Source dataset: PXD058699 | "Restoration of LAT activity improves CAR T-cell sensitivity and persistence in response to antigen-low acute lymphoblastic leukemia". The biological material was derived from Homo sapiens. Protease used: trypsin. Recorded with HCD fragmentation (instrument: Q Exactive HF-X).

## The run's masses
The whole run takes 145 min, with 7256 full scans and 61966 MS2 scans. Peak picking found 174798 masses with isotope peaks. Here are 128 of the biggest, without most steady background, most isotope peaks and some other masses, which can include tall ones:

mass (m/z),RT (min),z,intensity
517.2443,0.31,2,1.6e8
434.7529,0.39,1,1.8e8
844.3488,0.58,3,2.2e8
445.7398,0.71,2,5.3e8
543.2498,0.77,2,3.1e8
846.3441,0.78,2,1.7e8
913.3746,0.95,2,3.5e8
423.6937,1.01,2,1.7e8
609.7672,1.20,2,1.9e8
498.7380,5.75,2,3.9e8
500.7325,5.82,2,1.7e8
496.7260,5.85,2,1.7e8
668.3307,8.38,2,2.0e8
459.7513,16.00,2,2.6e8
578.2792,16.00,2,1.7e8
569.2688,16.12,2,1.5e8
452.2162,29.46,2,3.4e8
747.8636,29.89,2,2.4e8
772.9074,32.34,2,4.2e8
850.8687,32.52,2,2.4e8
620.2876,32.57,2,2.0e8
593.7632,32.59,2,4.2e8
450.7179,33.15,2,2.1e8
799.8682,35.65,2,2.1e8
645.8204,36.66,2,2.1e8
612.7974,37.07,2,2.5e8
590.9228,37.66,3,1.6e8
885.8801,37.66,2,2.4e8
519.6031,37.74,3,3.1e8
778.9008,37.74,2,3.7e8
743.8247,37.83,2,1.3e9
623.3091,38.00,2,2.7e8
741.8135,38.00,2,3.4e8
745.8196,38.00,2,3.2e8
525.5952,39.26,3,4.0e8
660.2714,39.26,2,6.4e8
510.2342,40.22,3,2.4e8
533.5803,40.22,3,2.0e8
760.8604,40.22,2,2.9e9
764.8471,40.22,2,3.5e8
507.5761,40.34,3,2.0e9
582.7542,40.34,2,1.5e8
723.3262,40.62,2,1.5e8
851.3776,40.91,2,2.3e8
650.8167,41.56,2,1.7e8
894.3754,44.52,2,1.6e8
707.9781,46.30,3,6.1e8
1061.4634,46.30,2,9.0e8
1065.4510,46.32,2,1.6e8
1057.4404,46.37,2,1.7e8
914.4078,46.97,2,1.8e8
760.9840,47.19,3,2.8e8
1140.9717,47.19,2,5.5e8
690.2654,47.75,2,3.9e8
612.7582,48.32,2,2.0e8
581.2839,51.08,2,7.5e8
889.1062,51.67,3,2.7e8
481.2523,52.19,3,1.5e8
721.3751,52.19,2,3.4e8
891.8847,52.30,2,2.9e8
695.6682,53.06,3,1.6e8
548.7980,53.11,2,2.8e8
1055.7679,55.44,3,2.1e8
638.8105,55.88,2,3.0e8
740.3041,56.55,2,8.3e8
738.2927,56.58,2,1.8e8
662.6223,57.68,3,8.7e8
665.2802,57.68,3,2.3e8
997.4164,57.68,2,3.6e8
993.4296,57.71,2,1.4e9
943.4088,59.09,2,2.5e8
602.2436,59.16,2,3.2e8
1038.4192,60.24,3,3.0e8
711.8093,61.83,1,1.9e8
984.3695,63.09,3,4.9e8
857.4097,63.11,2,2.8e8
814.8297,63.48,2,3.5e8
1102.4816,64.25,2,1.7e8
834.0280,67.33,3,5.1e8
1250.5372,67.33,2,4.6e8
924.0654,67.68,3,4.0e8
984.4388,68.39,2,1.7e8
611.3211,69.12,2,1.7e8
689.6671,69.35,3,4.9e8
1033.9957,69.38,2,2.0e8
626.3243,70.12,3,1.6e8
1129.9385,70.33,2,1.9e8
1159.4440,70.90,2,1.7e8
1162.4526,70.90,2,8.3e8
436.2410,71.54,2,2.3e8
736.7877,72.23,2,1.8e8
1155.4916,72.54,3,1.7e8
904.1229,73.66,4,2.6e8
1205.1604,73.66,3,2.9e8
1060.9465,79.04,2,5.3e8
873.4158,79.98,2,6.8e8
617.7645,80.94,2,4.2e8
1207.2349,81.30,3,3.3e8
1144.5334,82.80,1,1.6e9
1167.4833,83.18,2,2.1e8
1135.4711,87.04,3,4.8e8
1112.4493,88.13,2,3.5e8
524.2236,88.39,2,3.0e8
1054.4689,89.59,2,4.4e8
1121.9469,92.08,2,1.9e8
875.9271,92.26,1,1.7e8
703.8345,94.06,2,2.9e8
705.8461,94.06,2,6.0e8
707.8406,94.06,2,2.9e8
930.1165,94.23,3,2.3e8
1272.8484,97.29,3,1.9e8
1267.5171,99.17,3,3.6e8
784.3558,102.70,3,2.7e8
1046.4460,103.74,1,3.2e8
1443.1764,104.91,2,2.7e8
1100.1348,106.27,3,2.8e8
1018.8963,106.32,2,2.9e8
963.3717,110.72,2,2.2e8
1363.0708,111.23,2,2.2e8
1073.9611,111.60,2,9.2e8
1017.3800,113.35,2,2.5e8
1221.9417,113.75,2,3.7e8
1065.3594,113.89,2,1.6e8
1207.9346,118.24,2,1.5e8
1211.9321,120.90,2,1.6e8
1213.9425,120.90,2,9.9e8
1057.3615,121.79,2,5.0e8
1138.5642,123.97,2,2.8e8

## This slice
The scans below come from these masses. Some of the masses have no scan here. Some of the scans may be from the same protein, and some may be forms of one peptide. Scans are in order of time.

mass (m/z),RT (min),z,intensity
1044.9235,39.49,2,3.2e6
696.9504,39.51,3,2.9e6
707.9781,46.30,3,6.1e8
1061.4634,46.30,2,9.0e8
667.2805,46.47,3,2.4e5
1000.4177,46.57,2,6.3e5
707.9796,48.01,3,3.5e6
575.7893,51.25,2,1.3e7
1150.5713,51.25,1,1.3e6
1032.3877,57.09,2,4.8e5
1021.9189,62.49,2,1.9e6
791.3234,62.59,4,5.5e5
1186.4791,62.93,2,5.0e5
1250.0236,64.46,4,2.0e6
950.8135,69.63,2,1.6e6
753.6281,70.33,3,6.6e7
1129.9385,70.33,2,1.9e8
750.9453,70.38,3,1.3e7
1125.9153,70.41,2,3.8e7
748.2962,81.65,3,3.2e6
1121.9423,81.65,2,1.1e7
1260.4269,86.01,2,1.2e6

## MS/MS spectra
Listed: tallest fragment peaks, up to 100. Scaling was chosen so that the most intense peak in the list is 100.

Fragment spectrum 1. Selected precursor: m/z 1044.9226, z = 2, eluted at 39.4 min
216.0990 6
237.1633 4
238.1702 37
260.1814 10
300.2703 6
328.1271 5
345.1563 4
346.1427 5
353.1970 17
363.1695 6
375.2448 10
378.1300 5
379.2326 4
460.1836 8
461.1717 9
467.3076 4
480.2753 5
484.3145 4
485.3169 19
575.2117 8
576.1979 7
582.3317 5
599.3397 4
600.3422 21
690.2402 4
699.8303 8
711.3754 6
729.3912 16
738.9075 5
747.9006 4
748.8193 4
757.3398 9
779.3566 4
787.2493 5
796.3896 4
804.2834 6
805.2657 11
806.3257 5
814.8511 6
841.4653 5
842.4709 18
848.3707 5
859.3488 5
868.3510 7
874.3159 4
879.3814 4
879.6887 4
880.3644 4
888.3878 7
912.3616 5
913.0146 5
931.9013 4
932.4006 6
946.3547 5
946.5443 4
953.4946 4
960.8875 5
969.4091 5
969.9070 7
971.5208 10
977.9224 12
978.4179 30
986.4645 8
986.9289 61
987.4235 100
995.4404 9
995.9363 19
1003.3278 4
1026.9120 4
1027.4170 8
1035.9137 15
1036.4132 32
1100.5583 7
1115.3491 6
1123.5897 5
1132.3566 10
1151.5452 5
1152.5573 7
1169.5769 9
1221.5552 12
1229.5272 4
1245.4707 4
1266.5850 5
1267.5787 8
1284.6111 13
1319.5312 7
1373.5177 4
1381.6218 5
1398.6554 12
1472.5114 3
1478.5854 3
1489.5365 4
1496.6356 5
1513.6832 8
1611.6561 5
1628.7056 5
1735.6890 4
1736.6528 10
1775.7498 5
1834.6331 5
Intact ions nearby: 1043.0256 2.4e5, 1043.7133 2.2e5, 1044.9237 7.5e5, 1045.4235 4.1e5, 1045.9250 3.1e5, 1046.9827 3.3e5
Interpreted peaks: 238.1702: y2 +SK[+4.0251]; 353.1970: y3 +D; 485.3169: y4 +K[+4.0251]; 600.3422: y5 +D; 729.3912: y6 +E; 842.4709: y7 +L; 971.5208: y8 +E; 1100.5583: y9 +E; 1267.5787: y10 +S[+79.9663]; 1496.6356: y12 +ND; 748.8193: y12++; 1611.6561: y13 +D; 806.3257: y13++; 216.0990: b2 +QS; 363.1695: b3 +F; 1736.6528: b14; 467.3076: y4-H2O; 582.3317: y5-H2O; 711.3754: y6-H2O; 953.4946: y8-H2O; 1169.5769: y10-H3PO4; 1284.6111: y11-H3PO4; 1398.6554: y12-H3PO4; 699.8303: y12-H3PO4++; 1513.6832: y13-H3PO4; 757.3398: y13-H3PO4++; 1628.7056: y14-H3PO4; 814.8511: y14-H3PO4++; 1775.7498: y15-H3PO4; 888.3878: y15-H3PO4++; 931.9013: y16-H3PO4++; 345.1563: b3-H2O; 346.1427: b3-NH3; 460.1836: b4-H2O; 461.1717: b4-NH3; 575.2117: b5-H2O; 576.1979: b5-NH3; 690.2402: b6-NH3; 804.2834: b7-H2O; 805.2657: b7-NH3; 1834.6331: b15-NH3; 995.9363: p-H3PO4++; 1035.9137: p-H2O++; 1036.4132: p-NH3++; 378.1300: int. FDD; 932.4006: y16-H3PO4++ isotope
Candidates:
#1 QSFDDNDS[+79.9663]EELEDK[+4.0251]DSK[+4.0251], probability 99%
Protein: Eukaryotic translation initiation factor 5B (EIF5B, O60841)

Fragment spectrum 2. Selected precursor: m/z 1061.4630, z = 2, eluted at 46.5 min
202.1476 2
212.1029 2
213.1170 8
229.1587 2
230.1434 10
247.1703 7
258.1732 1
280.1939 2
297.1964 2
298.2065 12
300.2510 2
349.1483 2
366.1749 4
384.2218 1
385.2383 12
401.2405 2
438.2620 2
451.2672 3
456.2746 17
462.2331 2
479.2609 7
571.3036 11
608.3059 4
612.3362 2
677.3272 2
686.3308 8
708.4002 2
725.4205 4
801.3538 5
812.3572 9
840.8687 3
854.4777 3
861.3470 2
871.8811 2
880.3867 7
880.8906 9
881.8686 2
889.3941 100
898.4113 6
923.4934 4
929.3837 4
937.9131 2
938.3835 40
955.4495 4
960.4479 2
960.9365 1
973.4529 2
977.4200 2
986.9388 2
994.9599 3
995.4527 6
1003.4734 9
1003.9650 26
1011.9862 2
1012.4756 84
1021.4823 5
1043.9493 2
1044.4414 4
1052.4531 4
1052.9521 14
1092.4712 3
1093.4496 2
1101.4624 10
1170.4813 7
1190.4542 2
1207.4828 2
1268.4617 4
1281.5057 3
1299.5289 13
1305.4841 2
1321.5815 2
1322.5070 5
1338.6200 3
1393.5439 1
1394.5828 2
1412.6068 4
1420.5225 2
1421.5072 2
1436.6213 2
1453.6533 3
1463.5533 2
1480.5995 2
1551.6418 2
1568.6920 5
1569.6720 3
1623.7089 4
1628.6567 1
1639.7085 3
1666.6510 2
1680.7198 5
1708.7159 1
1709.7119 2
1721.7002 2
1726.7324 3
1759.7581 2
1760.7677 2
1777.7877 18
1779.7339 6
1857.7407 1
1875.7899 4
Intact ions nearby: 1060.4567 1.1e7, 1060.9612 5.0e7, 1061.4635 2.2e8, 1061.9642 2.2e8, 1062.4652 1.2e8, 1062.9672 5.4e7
Interpreted peaks: 298.2065: y2 +FK[+4.0251]; 385.2383: y3 +S; 456.2746: y4 +A; 571.3036: y5 +D; 686.3308: y6 +D; 801.3538: y7 +D; 1044.4414: y9 +NE; 1101.4624: y10 +G; 1268.4617: y11 +S[+79.9663]; 1721.7002: y15; 861.3470: y15++; 938.3835: y17++ +PG; 247.1703: b2 +NK[+4.0251]; 401.2405: b4 +PG; 612.3362: b6 +PN; 725.4205: b7 +I; 854.4777: b8 +E; 1021.4823: b9 +S[+79.9663]; 1321.5815: b12 +GNE; 1436.6213: b13 +D; 1551.6418: b14 +D; 1666.6510: b15 +D; 280.1939: y2-H2O; 438.2620: y4-H2O; 1170.4813: y11-H3PO4; 1299.5289: y12-H3PO4; 1412.6068: y13-H3PO4; 1623.7089: y15-H3PO4; 812.3572: y15-H3PO4++; 1680.7198: y16-H3PO4; 840.8687: y16-H3PO4++; 1777.7877: y17-H3PO4; 1857.7407: y17-H2O; 889.3941: y17-H3PO4++; 929.3837: y17-H2O++; 955.4495: y18-H3PO4++; 995.4527: y18-H2O++; 229.1587: b2-H2O; 230.1434: b2-NH3; 384.2218: b4-NH3; 708.4002: b7-NH3; 923.4934: b9-H3PO4; 1338.6200: b13-H3PO4; 1453.6533: b14-H3PO4; 1568.6920: b15-H3PO4; 1639.7085: b16-H3PO4; 1726.7324: b17-H3PO4; 1012.4756: p-H3PO4++; 1052.4531: p-H2O++; 1052.9521: p-NH3++; 212.1029: int. PN; 366.1749: int. PGPN; 479.2609: int. PGPNI; 608.3059: int. PGPNIE
Candidates:
#1 NK[+4.0251]PGPNIES[+79.9663]GNEDDDASFK[+4.0251], probability 99%
Protein: Eukaryotic translation initiation factor 5B (EIF5B, O60841)

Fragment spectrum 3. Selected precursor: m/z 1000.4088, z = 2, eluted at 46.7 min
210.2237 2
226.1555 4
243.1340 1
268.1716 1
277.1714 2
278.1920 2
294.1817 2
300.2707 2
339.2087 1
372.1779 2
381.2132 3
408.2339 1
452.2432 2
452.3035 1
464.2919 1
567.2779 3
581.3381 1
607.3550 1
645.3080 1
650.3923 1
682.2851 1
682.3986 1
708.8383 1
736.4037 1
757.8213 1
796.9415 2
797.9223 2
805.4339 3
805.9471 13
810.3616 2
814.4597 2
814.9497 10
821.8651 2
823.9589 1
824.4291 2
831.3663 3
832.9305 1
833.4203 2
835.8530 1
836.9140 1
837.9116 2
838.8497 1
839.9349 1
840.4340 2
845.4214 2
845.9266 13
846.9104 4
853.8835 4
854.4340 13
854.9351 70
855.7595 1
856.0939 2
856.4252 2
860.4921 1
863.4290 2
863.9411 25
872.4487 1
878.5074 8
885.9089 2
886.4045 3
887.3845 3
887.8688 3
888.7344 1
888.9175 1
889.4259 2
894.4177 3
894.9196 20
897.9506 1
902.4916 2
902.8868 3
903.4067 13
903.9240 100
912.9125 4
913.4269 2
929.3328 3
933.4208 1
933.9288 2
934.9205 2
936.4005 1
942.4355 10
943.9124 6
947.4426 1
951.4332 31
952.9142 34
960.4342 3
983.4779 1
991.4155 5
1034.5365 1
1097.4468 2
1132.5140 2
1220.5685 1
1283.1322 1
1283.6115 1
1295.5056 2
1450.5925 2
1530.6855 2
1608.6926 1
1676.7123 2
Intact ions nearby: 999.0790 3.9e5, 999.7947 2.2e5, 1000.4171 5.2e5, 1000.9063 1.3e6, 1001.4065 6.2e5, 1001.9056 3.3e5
Interpreted peaks: 294.1817: y2 +FK; 381.2132: y3 +S; 452.2432: y4 +A; 567.2779: y5 +D; 1097.4468: y10; 226.1555: b2 +KP; 607.3550: b6; 736.4037: b7 +E; 903.4067: b8 +S[+79.9663]; 960.4342: b9 +G; 1295.5056: y12-H3PO4; 1676.7123: y16-H3PO4; 838.8497: y16-H3PO4++; 887.3845: y17-H3PO4++; 805.4339: b8-H3PO4; 1220.5685: b12-H3PO4; 1450.5925: b14-H3PO4; 1608.6926: b16-H3PO4; 951.4332: p-H3PO4++; 991.4155: p-H2O++
Candidates:
#1 KPGPNIES[+79.9663]GNEDDDASFK, probability 90%
Protein: Eukaryotic translation initiation factor 5B (EIF5B, O60841)

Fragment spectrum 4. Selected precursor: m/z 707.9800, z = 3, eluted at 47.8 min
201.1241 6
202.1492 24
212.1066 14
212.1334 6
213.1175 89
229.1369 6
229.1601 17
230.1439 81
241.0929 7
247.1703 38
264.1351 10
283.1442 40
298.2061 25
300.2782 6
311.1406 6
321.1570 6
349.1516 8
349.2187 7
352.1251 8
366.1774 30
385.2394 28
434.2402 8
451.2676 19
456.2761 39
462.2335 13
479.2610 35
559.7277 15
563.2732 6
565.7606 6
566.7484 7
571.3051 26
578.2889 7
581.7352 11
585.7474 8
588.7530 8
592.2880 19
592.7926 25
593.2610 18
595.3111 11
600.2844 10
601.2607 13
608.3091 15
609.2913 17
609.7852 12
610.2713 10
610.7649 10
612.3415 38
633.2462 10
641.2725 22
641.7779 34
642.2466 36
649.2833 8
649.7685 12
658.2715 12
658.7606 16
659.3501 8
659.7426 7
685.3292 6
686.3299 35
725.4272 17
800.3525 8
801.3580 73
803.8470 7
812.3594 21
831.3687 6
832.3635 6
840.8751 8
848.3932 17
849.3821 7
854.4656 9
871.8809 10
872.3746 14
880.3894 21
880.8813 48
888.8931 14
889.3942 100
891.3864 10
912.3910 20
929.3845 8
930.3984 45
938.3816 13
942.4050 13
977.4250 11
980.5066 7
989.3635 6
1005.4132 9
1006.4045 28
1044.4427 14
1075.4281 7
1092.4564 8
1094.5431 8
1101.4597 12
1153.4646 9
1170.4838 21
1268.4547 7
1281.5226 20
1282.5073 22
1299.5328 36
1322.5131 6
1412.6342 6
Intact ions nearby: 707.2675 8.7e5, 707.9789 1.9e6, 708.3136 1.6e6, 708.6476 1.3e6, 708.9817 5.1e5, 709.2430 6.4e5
The same neutral mass as scan 2, in a different charge state. Recurring here: that scan's y4, y5, y6, y7, y9, y10, y11 and y17++.
Interpreted peaks: 298.2061: y2 +FK[+4.0251]; 385.2394: y3 +S; 456.2761: y4 +A; 571.3051: y5 +D; 686.3299: y6 +D; 801.3580: y7 +D; 930.3984: y8 +E; 1044.4427: y9 +N; 1101.4597: y10 +G; 1268.4547: y11 +S[+79.9663]; 938.3816: y17++; 247.1703: b2 +NK[+4.0251]; 201.1241: b4++ +PG; 612.3415: b6 +PN; 725.4272: b7 +I; 854.4656: b8 +E; 912.3910: y8-H2O; 1170.4838: y11-H3PO4; 585.7474: y11-H3PO4++; 1299.5328: y12-H3PO4; 812.3594: y15-H3PO4++; 840.8751: y16-H3PO4++; 889.3942: y17-H3PO4++; 929.3845: y17-H2O++; 229.1601: b2-H2O; 230.1439: b2-NH3; 595.3111: b6-NH3; 980.5066: b10-H3PO4; 1094.5431: b11-H3PO4; 366.1774: int. PGPN; 479.2610: int. PGPNI
Candidates:
#1 NK[+4.0251]PGPNIES[+79.9663]GNEDDDASFK[+4.0251], probability 99%
Protein: Eukaryotic translation initiation factor 5B (EIF5B, O60841)

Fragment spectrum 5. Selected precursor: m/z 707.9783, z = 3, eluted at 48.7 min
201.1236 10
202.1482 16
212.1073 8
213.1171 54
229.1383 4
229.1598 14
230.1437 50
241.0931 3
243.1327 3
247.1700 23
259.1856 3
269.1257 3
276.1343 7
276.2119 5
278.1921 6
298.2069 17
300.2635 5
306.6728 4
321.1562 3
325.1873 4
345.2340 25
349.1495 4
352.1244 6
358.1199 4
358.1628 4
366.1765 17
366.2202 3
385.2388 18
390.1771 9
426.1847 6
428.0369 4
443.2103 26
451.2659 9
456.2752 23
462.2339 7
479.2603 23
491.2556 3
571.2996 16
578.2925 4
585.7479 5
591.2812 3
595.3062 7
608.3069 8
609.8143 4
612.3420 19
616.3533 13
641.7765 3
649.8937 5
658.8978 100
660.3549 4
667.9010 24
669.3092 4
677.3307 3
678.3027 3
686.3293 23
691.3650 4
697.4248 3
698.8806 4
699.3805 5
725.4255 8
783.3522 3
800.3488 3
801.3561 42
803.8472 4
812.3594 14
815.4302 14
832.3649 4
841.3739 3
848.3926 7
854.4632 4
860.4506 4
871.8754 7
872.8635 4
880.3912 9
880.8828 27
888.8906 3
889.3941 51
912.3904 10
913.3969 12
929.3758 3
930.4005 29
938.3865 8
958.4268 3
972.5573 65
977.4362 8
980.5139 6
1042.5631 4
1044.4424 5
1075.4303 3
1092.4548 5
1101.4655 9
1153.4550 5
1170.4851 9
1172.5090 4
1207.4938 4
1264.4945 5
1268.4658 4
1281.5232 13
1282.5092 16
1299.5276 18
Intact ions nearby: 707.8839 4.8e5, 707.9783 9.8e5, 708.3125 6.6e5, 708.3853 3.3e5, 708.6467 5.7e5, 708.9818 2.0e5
Same neutral mass as scan 2, at another charge, but 2 min later. Shared peaks include scan 2's y4, y5, y6, y7, y9, y10, y11 and y17++.
Interpreted peaks: 298.2069: y2 +FK[+4.0251]; 385.2388: y3 +S; 456.2752: y4 +A; 571.2996: y5 +D; 686.3293: y6 +D; 801.3561: y7 +D; 930.4005: y8 +E; 1044.4424: y9 +N; 1101.4655: y10 +G; 1268.4658: y11 +S[+79.9663]; 938.3865: y17++; 247.1700: b2 +NK[+4.0251]; 201.1236: b4++ +PG; 612.3420: b6 +PN; 306.6728: b6++; 725.4255: b7 +I; 854.4632: b8 +E; 669.3092: y6-NH3; 783.3522: y7-H2O; 912.3904: y8-H2O; 1170.4851: y11-H3PO4; 585.7479: y11-H3PO4++; 1299.5276: y12-H3PO4; 812.3594: y15-H3PO4++; 889.3941: y17-H3PO4++; 929.3758: y17-H2O++; 229.1598: b2-H2O; 230.1437: b2-NH3; 980.5139: b10-H3PO4; 697.4248: a7; 269.1257: int. GPN; 325.1873: int. PNI; 366.1765: int. PGPN; 479.2603: int. PGPNI; 608.3069: int. PGPNIE; 913.3969: y8-H2O isotope
Candidates:
#1 NK[+4.0251]PGPNIES[+79.9663]GNEDDDASFK[+4.0251], probability 99%
Protein: Eukaryotic translation initiation factor 5B (EIF5B, O60841)

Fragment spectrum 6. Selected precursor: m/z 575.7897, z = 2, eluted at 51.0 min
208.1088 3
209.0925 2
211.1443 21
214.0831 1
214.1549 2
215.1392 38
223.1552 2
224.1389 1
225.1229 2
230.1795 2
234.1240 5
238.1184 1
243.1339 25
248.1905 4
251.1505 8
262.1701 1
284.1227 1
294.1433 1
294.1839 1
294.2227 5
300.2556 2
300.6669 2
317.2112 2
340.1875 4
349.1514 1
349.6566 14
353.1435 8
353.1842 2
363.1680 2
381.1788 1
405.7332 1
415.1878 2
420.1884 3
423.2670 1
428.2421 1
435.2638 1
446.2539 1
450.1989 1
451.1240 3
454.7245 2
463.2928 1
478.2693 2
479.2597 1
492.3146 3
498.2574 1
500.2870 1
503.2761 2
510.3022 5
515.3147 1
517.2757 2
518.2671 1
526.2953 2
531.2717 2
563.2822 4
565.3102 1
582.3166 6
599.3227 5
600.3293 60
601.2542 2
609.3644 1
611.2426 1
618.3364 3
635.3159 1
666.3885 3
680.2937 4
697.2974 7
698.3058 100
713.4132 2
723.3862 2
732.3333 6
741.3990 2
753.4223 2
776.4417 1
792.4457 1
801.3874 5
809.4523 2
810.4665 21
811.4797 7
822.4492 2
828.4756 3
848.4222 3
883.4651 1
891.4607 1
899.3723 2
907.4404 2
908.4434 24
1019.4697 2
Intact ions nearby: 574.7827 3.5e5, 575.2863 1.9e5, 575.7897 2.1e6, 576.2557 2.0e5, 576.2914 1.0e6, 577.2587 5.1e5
Interpreted peaks: 248.1905: y2 +PK[+4.0251]; 415.1878: y3 +S[+79.9663]; 601.2542: y5 +GE; 698.3058: y6 +P; 349.6566: y6++; 908.4434: y8 +PI; 454.7245: y8++; 243.1339: b2 +IE; 340.1875: b3 +P; 230.1795: y2-H2O; 317.2112: y3-H3PO4; 446.2539: y4-H3PO4; 503.2761: y5-H3PO4; 600.3293: y6-H3PO4; 680.2937: y6-H2O; 300.6669: y6-H3PO4++; 713.4132: y7-H3PO4; 810.4665: y8-H3PO4; 405.7332: y8-H3PO4++; 1019.4697: y9-H2O; 225.1229: b2-H2O; 435.2638: b4-H2O; 215.1392: a2; 211.1443: int. PI; 284.1227: int. PGE; 451.1240: int. PGES[+79.9663]
Candidates:
#1 IEPIPGES[+79.9663]PK[+4.0251], probability 99%
Protein: Eukaryotic translation initiation factor 5B (EIF5B, O60841)

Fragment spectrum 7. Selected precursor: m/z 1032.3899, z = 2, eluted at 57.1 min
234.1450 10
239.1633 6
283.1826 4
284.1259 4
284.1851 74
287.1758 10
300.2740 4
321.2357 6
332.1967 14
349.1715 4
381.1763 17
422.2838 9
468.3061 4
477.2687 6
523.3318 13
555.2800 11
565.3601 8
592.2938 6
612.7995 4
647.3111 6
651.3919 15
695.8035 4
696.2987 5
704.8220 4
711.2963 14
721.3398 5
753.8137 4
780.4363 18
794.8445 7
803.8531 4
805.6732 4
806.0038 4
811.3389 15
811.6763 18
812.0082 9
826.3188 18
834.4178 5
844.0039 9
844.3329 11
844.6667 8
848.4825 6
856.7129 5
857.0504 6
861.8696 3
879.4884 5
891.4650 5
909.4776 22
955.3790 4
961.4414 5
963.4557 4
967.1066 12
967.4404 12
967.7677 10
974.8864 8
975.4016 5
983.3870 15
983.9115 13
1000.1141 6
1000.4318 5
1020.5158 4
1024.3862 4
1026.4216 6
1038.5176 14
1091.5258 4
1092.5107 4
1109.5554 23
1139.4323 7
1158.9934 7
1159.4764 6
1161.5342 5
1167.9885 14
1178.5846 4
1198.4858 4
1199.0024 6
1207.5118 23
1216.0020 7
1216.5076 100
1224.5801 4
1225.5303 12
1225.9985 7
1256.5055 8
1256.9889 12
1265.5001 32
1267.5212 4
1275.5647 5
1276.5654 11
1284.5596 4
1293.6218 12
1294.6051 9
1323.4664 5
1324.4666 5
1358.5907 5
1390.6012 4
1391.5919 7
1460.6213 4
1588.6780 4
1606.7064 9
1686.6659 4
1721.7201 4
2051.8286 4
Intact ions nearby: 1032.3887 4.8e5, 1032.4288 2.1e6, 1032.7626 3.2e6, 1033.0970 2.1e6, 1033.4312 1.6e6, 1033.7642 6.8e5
Interpreted peaks: 234.1450: y2 +SK; 349.1715: y3 +D; 477.2687: y4 +K; 592.2938: y5 +D; 721.3398: y6 +E; 834.4178: y7 +L; 963.4557: y8 +E; 1092.5107: y9 +E; 1161.5342: y10-H3PO4; 1276.5654: y11-H3PO4; 1390.6012: y12-H3PO4; 695.8035: y12-H3PO4++; 983.3870: p-H3PO4++; 696.2987: y12-H3PO4++ isotope
Candidates:
#1 [-17.0265]-QSFDDNDS[+79.9663]EELEDKDSK, probability 90%
Protein: Eukaryotic translation initiation factor 5B (EIF5B, O60841)

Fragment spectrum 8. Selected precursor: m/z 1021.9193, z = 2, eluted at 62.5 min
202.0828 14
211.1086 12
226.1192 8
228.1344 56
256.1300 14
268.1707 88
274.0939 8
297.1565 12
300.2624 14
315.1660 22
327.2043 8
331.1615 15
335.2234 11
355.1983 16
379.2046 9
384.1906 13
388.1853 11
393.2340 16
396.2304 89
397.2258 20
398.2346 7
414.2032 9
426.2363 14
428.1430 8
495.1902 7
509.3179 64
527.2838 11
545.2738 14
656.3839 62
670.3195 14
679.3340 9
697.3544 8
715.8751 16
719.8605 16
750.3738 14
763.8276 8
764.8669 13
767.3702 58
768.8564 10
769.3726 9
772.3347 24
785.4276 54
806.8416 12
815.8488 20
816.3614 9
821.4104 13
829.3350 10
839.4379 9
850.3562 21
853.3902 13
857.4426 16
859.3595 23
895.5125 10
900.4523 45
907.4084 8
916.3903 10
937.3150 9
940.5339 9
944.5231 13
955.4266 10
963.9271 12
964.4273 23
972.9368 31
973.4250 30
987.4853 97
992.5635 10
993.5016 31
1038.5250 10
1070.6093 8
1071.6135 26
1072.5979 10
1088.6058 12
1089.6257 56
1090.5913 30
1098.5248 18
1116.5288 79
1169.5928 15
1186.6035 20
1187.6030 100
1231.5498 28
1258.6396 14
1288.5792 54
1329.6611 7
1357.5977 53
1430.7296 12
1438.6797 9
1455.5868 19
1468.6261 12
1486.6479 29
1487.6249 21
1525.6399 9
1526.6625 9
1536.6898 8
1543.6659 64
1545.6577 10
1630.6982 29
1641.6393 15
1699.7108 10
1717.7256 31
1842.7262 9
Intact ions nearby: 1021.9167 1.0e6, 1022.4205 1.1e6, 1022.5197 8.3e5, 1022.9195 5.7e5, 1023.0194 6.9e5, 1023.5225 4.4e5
Interpreted peaks: 268.1707: y2 +SR[+6.0201]; 396.2304: y3 +Q; 509.3179: y4 +L; 656.3839: y5 +F; 785.4276: y6 +E; 900.4523: y7 +D; 987.4853: y8 +S; 1116.5288: y9 +E; 1231.5498: y10 +D; 1288.5792: y11 +G; 1455.5868: y12 +S[+79.9663]; 1641.6393: y14 +GE; 228.1344: b2 +IN; 315.1660: b3 +S; 379.2046: y3-NH3; 1098.5248: y9-H2O; 1357.5977: y12-H3PO4; 1486.6479: y13-H3PO4; 1543.6659: y14-H3PO4; 772.3347: y14-H3PO4++; 1630.6982: y15-H3PO4; 815.8488: y15-H3PO4++; 1717.7256: y16-H3PO4; 859.3595: y16-H3PO4++; 916.3903: y17-H3PO4++; 211.1086: b2-NH3; 297.1565: b3-H2O; 384.1906: b4-H2O; 829.3350: b9-H3PO4; 972.9368: p-H3PO4++; 202.0828: int. NS
Candidates:
#1 INSSGES[+79.9663]GDESDEFLQSR[+6.0201], probability 99%
Protein: Eukaryotic translation initiation factor 5B (EIF5B, O60841)

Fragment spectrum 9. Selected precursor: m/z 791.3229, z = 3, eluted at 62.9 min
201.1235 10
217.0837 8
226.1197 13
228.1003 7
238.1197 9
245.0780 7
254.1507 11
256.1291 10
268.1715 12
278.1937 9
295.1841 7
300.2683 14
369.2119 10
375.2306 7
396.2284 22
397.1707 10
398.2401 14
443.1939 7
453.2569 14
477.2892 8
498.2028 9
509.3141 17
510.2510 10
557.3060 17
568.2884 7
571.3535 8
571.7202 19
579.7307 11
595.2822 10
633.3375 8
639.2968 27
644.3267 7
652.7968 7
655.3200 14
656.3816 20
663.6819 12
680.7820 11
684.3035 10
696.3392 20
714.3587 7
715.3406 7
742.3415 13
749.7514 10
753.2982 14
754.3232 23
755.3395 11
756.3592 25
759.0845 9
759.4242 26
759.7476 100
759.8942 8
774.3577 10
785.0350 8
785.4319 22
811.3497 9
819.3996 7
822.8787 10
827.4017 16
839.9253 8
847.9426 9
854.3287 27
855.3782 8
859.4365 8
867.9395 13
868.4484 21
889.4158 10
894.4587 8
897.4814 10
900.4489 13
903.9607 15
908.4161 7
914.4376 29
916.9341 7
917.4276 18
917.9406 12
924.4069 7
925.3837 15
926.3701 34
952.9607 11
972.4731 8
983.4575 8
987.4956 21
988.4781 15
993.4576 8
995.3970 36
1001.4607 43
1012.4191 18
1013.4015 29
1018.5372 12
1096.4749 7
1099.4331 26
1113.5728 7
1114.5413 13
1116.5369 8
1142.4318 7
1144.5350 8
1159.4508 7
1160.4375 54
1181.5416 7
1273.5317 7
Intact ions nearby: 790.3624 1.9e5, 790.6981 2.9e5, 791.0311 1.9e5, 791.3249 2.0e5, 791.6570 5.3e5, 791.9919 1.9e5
Against scan 8, this peptide measures about 329.12 Da heavier. The peaks in common include that scan's y2, y3, y4, y5, y6, y7, y8 and y9.
Interpreted peaks: 268.1715: y2 +SR[+6.0201]; 396.2284: y3 +Q; 509.3141: y4 +L; 656.3816: y5 +F; 785.4319: y6 +E; 900.4489: y7 +D; 987.4956: y8 +S; 1116.5369: y9 +E; 477.2892: b4; 633.3375: b6-H3PO4; 819.3996: b8-H3PO4; 579.7307: b11-H3PO4++
Candidates:
#1 SR[+6.0201]INS[+79.9663]SGES[+79.9663]GDESDEFLQSR[+6.0201], probability 50%
#2 SR[+6.0201]INSS[+79.9663]GES[+79.9663]GDESDEFLQSR[+6.0201], probability 30%
The peaks do not settle the modification site.
Protein: Eukaryotic translation initiation factor 5B (EIF5B, O60841)

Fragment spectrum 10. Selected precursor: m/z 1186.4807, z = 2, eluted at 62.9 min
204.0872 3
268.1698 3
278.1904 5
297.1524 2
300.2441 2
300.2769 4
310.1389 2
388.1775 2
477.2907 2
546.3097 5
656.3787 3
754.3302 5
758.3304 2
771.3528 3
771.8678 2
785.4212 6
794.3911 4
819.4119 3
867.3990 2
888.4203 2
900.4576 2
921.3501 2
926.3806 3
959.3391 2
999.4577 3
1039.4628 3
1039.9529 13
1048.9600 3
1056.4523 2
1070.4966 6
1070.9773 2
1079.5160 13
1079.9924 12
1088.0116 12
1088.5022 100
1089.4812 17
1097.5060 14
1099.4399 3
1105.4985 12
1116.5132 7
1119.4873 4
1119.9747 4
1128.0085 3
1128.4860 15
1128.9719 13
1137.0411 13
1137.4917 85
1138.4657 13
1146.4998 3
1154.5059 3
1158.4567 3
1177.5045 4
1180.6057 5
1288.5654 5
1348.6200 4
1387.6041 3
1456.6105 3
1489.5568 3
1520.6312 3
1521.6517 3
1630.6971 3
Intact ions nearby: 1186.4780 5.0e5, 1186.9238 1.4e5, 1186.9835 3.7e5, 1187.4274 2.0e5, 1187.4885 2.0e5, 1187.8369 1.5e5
Relative to scan 8, this peptide measures about 329.12 Da heavier. The peaks in common include that scan's y2, y5, y6, y7, y9 and y11.
Interpreted peaks: 268.1698: y2 +SR[+6.0201]; 656.3787: y5 +FLQ; 785.4212: y6 +E; 900.4576: y7 +D; 1116.5132: y9 +ES; 1288.5654: y11 +GD; 477.2907: b4; 1630.6971: y15-H3PO4; 546.3097: b5-H3PO4; 819.4119: b8-H3PO4; 1158.4567: b11-H3PO4; 1489.5568: b14-H3PO4; 1137.4917: p-H3PO4++
Candidates:
#1 SR[+6.0201]INS[+79.9663]SGES[+79.9663]GDESDEFLQSR[+6.0201], probability 55%
#2 S[+79.9663]R[+6.0201]INSSGES[+79.9663]GDESDEFLQSR[+6.0201], probability 20%
#3 SR[+6.0201]INS[+79.9663]S[+79.9663]GESGDESDEFLQSR[+6.0201], probability 5%
The peaks do not settle the modification site.
Protein: Eukaryotic translation initiation factor 5B (EIF5B, O60841), if the peptide is right

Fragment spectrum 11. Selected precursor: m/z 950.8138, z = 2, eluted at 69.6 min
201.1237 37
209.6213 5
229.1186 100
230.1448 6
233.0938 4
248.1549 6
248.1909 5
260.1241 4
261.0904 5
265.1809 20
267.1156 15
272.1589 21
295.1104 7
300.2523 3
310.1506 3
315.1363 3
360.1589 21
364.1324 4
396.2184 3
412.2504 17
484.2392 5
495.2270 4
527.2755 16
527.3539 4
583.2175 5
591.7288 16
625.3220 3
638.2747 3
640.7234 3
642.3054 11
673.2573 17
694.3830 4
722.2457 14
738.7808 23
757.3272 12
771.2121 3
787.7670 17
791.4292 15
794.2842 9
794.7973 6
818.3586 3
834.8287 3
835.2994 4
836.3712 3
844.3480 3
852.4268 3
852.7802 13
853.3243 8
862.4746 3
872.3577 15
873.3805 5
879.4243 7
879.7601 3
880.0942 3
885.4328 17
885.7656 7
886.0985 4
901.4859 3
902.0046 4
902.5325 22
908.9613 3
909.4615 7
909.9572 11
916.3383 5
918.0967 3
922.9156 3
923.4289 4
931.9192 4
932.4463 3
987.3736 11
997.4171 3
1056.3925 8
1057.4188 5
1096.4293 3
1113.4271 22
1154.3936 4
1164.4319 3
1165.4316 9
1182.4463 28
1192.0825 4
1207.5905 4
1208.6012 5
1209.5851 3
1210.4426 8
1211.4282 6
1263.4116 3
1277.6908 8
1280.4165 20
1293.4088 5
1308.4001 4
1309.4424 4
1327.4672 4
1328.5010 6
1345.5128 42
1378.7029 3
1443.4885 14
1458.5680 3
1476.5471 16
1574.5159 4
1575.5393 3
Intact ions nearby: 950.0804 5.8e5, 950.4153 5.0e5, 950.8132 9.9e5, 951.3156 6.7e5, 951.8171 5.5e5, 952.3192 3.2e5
Interpreted peaks: 265.1809: y2 +NK[+4.0251]; 412.2504: y3 +F; 527.2755: y4 +D; 642.3054: y5 +D; 757.3272: y6 +D; 872.3577: y7 +D; 987.3736: y8 +D; 1154.3936: y9 +S[+79.9663]; 229.1186: b2 +VE; 360.1589: b3 +M; 248.1549: y2-NH3; 1056.3925: y9-H3PO4; 1113.4271: y10-H3PO4; 1280.4165: y11-H3PO4; 640.7234: y11-H3PO4++; 1443.4885: y12-H3PO4; 722.2457: y12-H3PO4++; 1574.5159: y13-H3PO4; 787.7670: y13-H3PO4++; 201.1237: a2; 233.0938: int. EM-CO; 261.0904: int. EM; 267.1156: int. MY-CO; 295.1104: int. MY
Candidates:
#1 VEMYS[+79.9663]GS[+79.9663]DDDDDFNK[+4.0251], probability 99%
Protein: Eukaryotic translation initiation factor 5B (EIF5B, O60841)

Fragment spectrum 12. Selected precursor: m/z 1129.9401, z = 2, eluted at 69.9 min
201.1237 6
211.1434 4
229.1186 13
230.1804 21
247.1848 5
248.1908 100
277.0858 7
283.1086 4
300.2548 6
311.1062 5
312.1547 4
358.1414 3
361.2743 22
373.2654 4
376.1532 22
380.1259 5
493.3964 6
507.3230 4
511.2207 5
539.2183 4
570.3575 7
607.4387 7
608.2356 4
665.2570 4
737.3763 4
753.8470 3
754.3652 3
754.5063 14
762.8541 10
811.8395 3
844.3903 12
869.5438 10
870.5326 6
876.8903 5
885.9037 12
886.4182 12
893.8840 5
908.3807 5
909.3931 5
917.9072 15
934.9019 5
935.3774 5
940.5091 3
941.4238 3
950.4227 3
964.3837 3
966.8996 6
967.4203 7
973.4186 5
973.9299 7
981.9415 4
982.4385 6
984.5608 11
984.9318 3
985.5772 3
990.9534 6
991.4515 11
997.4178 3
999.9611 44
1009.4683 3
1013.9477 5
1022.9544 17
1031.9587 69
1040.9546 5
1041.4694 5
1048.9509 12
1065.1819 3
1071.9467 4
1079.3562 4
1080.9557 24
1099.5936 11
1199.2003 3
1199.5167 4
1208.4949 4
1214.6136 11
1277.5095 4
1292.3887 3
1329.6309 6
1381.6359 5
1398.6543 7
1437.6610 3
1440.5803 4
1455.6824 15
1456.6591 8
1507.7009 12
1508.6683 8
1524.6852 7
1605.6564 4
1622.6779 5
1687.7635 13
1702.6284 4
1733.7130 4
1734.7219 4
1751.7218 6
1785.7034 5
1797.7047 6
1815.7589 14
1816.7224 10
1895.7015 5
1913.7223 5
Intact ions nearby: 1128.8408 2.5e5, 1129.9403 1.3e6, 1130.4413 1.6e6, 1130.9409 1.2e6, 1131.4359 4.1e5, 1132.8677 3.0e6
Interpreted peaks: 248.1908: y2 +PK[+4.0251]; 361.2743: y3 +L; 493.3964: y4 +K[+4.0251]; 607.4387: y5 +N; 754.5063: y6 +F; 869.5438: y7 +D; 984.5608: y8 +D; 1099.5936: y9 +D; 1214.6136: y10 +D; 1329.6309: y11 +D; 229.1186: b2 +VE; 376.1532: b3 +M[+15.9949]; 539.2183: b4 +Y; 230.1804: y2-H2O; 1398.6543: y12-H3PO4; 1455.6824: y13-H3PO4; 1622.6779: y14-H3PO4; 811.8395: y14-H3PO4++; 966.8996: y16-H3PO4++; 312.1547: b3-CH4SO; 358.1414: b3-H2O; 608.2356: b5-H3PO4; 665.2570: b6-H3PO4; 1913.7223: b16-H3PO4; 201.1237: a2; 511.2207: a4; 1080.9557: p-H3PO4++; 507.3230: int. FNK[+4.0251]L
Candidates:
#1 VEM[+15.9949]YS[+79.9663]GS[+79.9663]DDDDDFNK[+4.0251]LPK[+4.0251], probability 99%
Protein: Eukaryotic translation initiation factor 5B (EIF5B, O60841)

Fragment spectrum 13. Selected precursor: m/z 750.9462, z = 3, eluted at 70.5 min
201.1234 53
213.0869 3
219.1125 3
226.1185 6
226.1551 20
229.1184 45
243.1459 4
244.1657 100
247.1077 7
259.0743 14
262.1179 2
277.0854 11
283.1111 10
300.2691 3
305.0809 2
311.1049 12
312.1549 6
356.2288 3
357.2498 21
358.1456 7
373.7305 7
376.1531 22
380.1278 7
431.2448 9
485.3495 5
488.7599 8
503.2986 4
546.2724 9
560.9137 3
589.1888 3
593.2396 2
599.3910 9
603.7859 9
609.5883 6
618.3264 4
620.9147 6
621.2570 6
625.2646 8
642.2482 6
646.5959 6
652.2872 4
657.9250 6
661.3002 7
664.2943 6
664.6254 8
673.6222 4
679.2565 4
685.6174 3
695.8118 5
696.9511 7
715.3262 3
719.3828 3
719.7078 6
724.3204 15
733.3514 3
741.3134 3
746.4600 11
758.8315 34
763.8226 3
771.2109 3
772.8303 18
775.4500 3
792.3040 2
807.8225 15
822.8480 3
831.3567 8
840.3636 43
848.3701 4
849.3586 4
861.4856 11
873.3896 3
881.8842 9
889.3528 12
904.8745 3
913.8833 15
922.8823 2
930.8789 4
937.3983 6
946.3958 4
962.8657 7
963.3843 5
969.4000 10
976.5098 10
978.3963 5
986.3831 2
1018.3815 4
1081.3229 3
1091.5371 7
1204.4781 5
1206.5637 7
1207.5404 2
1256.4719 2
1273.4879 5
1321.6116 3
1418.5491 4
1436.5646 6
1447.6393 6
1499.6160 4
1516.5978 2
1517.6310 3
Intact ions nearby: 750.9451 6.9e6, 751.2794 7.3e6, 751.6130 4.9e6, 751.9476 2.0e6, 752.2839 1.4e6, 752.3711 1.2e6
Relative to scan 12, this peptide measures about 8.05 Da lighter. The peaks in common include that scan's b2 and b3. Shifted by that mass: that scan's y4 to 485.3495, y5 to 599.3910, y6 to 746.4600, y7 to 861.4856, y8 to 976.5098.
Interpreted peaks: 244.1657: y2 +PK; 357.2498: y3 +L; 485.3495: y4 +K; 599.3910: y5 +N; 746.4600: y6 +F; 373.7305: y6++; 861.4856: y7 +D; 431.2448: y7++; 976.5098: y8 +D; 488.7599: y8++; 1091.5371: y9 +D; 546.2724: y9++; 1206.5637: y10 +D; 603.7859: y10++; 661.3002: y11++ +D; 229.1184: b2 +VE; 376.1531: b3 +M[+15.9949]; 226.1551: y2-H2O; 695.8118: y12-H3PO4++; 1447.6393: y13-H3PO4; 724.3204: y13-H3PO4++; 807.8225: y14-H3PO4++; 889.3528: y15-H3PO4++; 962.8657: y16-H3PO4++; 312.1549: b3-CH4SO; 358.1456: b3-H2O; 201.1234: a2; 243.1459: int. NK; 259.0743: int. EM[+15.9949]-H2O; 262.1179: int. FN; 277.0854: int. EM[+15.9949]; 283.1111: int. M[+15.9949]Y-CO; 311.1049: int. M[+15.9949]Y; 356.2288: int. NKL; 503.2986: int. FNKL
Candidates:
#1 VEM[+15.9949]YS[+79.9663]GS[+79.9663]DDDDDFNKLPK, probability 98%
Protein: Eukaryotic translation initiation factor 5B (EIF5B, O60841)

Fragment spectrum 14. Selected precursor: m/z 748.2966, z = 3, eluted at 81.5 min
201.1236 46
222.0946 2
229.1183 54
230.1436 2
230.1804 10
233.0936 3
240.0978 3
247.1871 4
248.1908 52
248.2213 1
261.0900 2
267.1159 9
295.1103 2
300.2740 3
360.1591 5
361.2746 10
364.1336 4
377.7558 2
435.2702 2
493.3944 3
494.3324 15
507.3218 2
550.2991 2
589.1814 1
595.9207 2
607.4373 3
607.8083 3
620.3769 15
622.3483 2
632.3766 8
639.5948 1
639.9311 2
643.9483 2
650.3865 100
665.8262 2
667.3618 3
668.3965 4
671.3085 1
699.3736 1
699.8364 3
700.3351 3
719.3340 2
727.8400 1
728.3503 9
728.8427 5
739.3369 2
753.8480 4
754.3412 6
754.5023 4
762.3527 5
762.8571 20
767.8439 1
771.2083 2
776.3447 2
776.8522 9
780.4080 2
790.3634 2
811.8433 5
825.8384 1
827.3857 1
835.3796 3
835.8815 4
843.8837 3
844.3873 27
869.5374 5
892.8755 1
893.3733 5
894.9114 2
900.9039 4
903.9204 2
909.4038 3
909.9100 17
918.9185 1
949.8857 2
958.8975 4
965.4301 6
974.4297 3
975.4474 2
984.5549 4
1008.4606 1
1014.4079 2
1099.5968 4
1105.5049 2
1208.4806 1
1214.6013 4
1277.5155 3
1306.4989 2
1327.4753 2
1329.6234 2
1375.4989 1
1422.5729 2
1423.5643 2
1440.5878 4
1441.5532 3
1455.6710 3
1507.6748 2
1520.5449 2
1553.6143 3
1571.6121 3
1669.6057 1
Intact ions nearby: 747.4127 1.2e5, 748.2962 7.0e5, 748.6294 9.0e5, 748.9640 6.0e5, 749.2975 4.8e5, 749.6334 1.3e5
Compared with scan 12, the neutral mass is about 16.00 Da lighter. Recurring here: that scan's y4, y5, y6, y7, y8, y9, y10 and y11. Shifted by that mass: that scan's b3 to 360.1591.
Interpreted peaks: 248.1908: y2 +PK[+4.0251]; 361.2746: y3 +L; 493.3944: y4 +K[+4.0251]; 607.4373: y5 +N; 754.5023: y6 +F; 377.7558: y6++; 869.5374: y7 +D; 435.2702: y7++; 984.5549: y8 +D; 1099.5968: y9 +D; 550.2991: y9++; 1214.6013: y10 +D; 607.8083: y10++; 1329.6234: y11 +D; 229.1183: b2 +VE; 360.1591: b3 +M; 230.1804: y2-H2O; 699.8364: y12-H3PO4++; 1455.6710: y13-H3PO4; 728.3503: y13-H3PO4++; 811.8433: y14-H3PO4++; 893.3733: y15-H3PO4++; 958.8975: y16-H3PO4++; 201.1236: a2; 507.3218: int. FNK[+4.0251]L; 700.3351: y12-H3PO4++ isotope
Candidates:
#1 VEMYS[+79.9663]GS[+79.9663]DDDDDFNK[+4.0251]LPK[+4.0251], probability 98%
Protein: Eukaryotic translation initiation factor 5B (EIF5B, O60841)

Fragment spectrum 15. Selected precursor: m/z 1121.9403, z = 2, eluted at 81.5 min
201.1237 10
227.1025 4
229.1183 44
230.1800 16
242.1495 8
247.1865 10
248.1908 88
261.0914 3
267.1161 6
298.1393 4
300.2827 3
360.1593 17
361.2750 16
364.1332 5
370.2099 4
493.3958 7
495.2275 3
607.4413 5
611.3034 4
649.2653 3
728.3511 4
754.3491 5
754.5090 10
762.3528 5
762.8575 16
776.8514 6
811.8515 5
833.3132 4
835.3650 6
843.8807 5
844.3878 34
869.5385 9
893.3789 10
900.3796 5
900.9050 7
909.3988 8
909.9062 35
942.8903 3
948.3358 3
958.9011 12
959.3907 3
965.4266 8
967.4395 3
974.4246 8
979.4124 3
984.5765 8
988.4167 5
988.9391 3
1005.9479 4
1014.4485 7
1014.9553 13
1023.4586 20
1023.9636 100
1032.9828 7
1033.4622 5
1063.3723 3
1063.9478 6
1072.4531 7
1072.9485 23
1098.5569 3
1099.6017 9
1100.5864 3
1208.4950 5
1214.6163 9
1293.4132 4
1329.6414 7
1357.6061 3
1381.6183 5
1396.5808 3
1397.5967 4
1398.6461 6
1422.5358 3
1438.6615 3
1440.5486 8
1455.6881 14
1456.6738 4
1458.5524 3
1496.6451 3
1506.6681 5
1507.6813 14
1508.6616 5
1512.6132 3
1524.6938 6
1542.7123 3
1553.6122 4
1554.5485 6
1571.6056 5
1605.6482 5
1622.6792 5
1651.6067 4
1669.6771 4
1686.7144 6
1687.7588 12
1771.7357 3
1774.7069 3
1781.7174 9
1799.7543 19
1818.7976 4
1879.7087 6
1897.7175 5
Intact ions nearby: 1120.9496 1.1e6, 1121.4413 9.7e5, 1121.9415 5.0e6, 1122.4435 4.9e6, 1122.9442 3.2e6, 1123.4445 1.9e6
The same neutral mass as scan 14, at another charge and at about the same time. Shared peaks include scan 14's y3, y4, y5, y6, y7, y9, y10 and y11.
Interpreted peaks: 248.1908: y2 +PK[+4.0251]; 361.2750: y3 +L; 493.3958: y4 +K[+4.0251]; 607.4413: y5 +N; 754.5090: y6 +F; 869.5385: y7 +D; 1099.6017: y9 +DD; 1214.6163: y10 +D; 1329.6414: y11 +D; 1496.6451: y12 +S[+79.9663]; 229.1183: b2 +VE; 360.1593: b3 +M; 230.1800: y2-H2O; 1455.6881: y13-H3PO4; 728.3511: y13-H3PO4++; 1622.6792: y14-H3PO4; 811.8515: y14-H3PO4++; 893.3789: y15-H3PO4++; 958.9011: y16-H3PO4++; 649.2653: b6-H3PO4; 1897.7175: b16-H3PO4; 201.1237: a2; 1072.9485: p-H3PO4++
Candidates:
#1 VEMYS[+79.9663]GS[+79.9663]DDDDDFNK[+4.0251]LPK[+4.0251], probability 99%
Protein: Eukaryotic translation initiation factor 5B (EIF5B, O60841)

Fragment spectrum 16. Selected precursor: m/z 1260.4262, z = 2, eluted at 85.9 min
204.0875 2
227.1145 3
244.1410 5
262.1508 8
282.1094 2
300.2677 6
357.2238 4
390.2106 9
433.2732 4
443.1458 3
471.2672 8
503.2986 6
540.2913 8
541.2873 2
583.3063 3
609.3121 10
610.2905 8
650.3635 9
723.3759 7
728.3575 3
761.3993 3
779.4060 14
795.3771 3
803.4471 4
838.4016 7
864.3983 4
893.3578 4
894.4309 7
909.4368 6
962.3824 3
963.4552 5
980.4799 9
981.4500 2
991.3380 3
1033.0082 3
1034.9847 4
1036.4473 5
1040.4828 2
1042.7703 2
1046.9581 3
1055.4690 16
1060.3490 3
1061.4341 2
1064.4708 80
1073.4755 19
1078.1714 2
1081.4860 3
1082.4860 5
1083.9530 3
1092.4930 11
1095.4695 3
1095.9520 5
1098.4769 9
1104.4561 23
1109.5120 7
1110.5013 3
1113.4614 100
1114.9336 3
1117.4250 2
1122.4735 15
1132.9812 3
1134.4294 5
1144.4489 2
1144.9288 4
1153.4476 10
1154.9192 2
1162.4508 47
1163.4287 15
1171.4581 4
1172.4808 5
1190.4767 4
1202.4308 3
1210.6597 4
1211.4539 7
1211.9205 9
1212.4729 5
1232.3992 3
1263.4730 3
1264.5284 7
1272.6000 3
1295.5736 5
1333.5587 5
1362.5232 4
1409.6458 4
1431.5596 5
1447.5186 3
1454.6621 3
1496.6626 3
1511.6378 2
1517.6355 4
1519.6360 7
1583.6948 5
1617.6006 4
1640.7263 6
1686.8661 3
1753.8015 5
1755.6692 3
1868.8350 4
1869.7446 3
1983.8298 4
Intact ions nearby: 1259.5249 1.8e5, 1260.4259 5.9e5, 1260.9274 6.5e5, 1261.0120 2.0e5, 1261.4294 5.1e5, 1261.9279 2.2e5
Interpreted peaks: 262.1508: y2 +SR; 390.2106: y3 +Q; 503.2986: y4 +L; 650.3635: y5 +F; 779.4060: y6 +E; 894.4309: y7 +D; 1061.4341: y8 +S[+79.9663]; 1190.4767: y9 +E; 1362.5232: y11 +GD; 244.1410: b2 +SR; 357.2238: b3 +I; 471.2672: b4 +N; 991.3380: b8; 761.3993: y6-H2O; 963.4552: y8-H3PO4; 1092.4930: y9-H3PO4; 1431.5596: y12-H3PO4; 1617.6006: y14-H3PO4; 227.1145: b2-NH3; 540.2913: b5-H3PO4; 893.3578: b8-H3PO4; 1060.3490: b9-H3PO4; 1232.3992: b11-H3PO4
Candidates:
#1 SRINS[+79.9663]S[+79.9663]GES[+79.9663]GDES[+79.9663]DEFLQSR, probability 99%
Protein: Eukaryotic translation initiation factor 5B (EIF5B, O60841)

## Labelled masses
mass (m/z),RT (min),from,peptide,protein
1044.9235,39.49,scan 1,QSFDDNDS[+79.9663]EELEDK[+4.0251]DSK[+4.0251],EIF5B
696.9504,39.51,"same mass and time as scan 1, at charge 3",QSFDDNDS[+79.9663]EELEDK[+4.0251]DSK[+4.0251],EIF5B
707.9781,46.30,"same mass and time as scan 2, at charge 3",NK[+4.0251]PGPNIES[+79.9663]GNEDDDASFK[+4.0251],EIF5B
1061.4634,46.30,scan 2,NK[+4.0251]PGPNIES[+79.9663]GNEDDDASFK[+4.0251],EIF5B
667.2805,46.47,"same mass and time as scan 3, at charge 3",KPGPNIES[+79.9663]GNEDDDASFK,EIF5B
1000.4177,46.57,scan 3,KPGPNIES[+79.9663]GNEDDDASFK,EIF5B
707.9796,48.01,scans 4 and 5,NK[+4.0251]PGPNIES[+79.9663]GNEDDDASFK[+4.0251],EIF5B
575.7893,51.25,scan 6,IEPIPGES[+79.9663]PK[+4.0251],EIF5B
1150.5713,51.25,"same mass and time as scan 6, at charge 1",IEPIPGES[+79.9663]PK[+4.0251],EIF5B
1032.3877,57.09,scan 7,[-17.0265]-QSFDDNDS[+79.9663]EELEDKDSK,EIF5B
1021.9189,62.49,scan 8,INSSGES[+79.9663]GDESDEFLQSR[+6.0201],EIF5B
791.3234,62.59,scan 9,SR[+6.0201]INS[+79.9663]SGES[+79.9663]GDESDEFLQSR[+6.0201] (site uncertain),EIF5B
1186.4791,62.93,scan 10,SR[+6.0201]INS[+79.9663]SGES[+79.9663]GDESDEFLQSR[+6.0201] (uncertain),"EIF5B, if the peptide is right"
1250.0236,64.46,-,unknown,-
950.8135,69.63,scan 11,VEMYS[+79.9663]GS[+79.9663]DDDDDFNK[+4.0251],EIF5B
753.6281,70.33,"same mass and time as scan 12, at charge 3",VEM[+15.9949]YS[+79.9663]GS[+79.9663]DDDDDFNK[+4.0251]LPK[+4.0251],EIF5B
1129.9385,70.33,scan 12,VEM[+15.9949]YS[+79.9663]GS[+79.9663]DDDDDFNK[+4.0251]LPK[+4.0251],EIF5B
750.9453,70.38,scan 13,VEM[+15.9949]YS[+79.9663]GS[+79.9663]DDDDDFNKLPK,EIF5B
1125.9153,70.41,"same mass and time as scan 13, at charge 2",VEM[+15.9949]YS[+79.9663]GS[+79.9663]DDDDDFNKLPK,EIF5B
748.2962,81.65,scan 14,VEMYS[+79.9663]GS[+79.9663]DDDDDFNK[+4.0251]LPK[+4.0251],EIF5B
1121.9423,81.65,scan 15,VEMYS[+79.9663]GS[+79.9663]DDDDDFNK[+4.0251]LPK[+4.0251],EIF5B
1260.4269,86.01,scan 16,SRINS[+79.9663]S[+79.9663]GES[+79.9663]GDES[+79.9663]DEFLQSR,EIF5B

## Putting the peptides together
- Scans 1, 2, 3, 4, 5, 6, 7, 8, 9, 11, 12, 13, 14, 15 and 16: 8 peptides of Eukaryotic translation initiation factor 5B (EIF5B, O60841). These scans cover residues 106-122, 131-148, 178-197, 206-224 and 1161-1170 of its 1220 residues. Scan 10 may belong here too.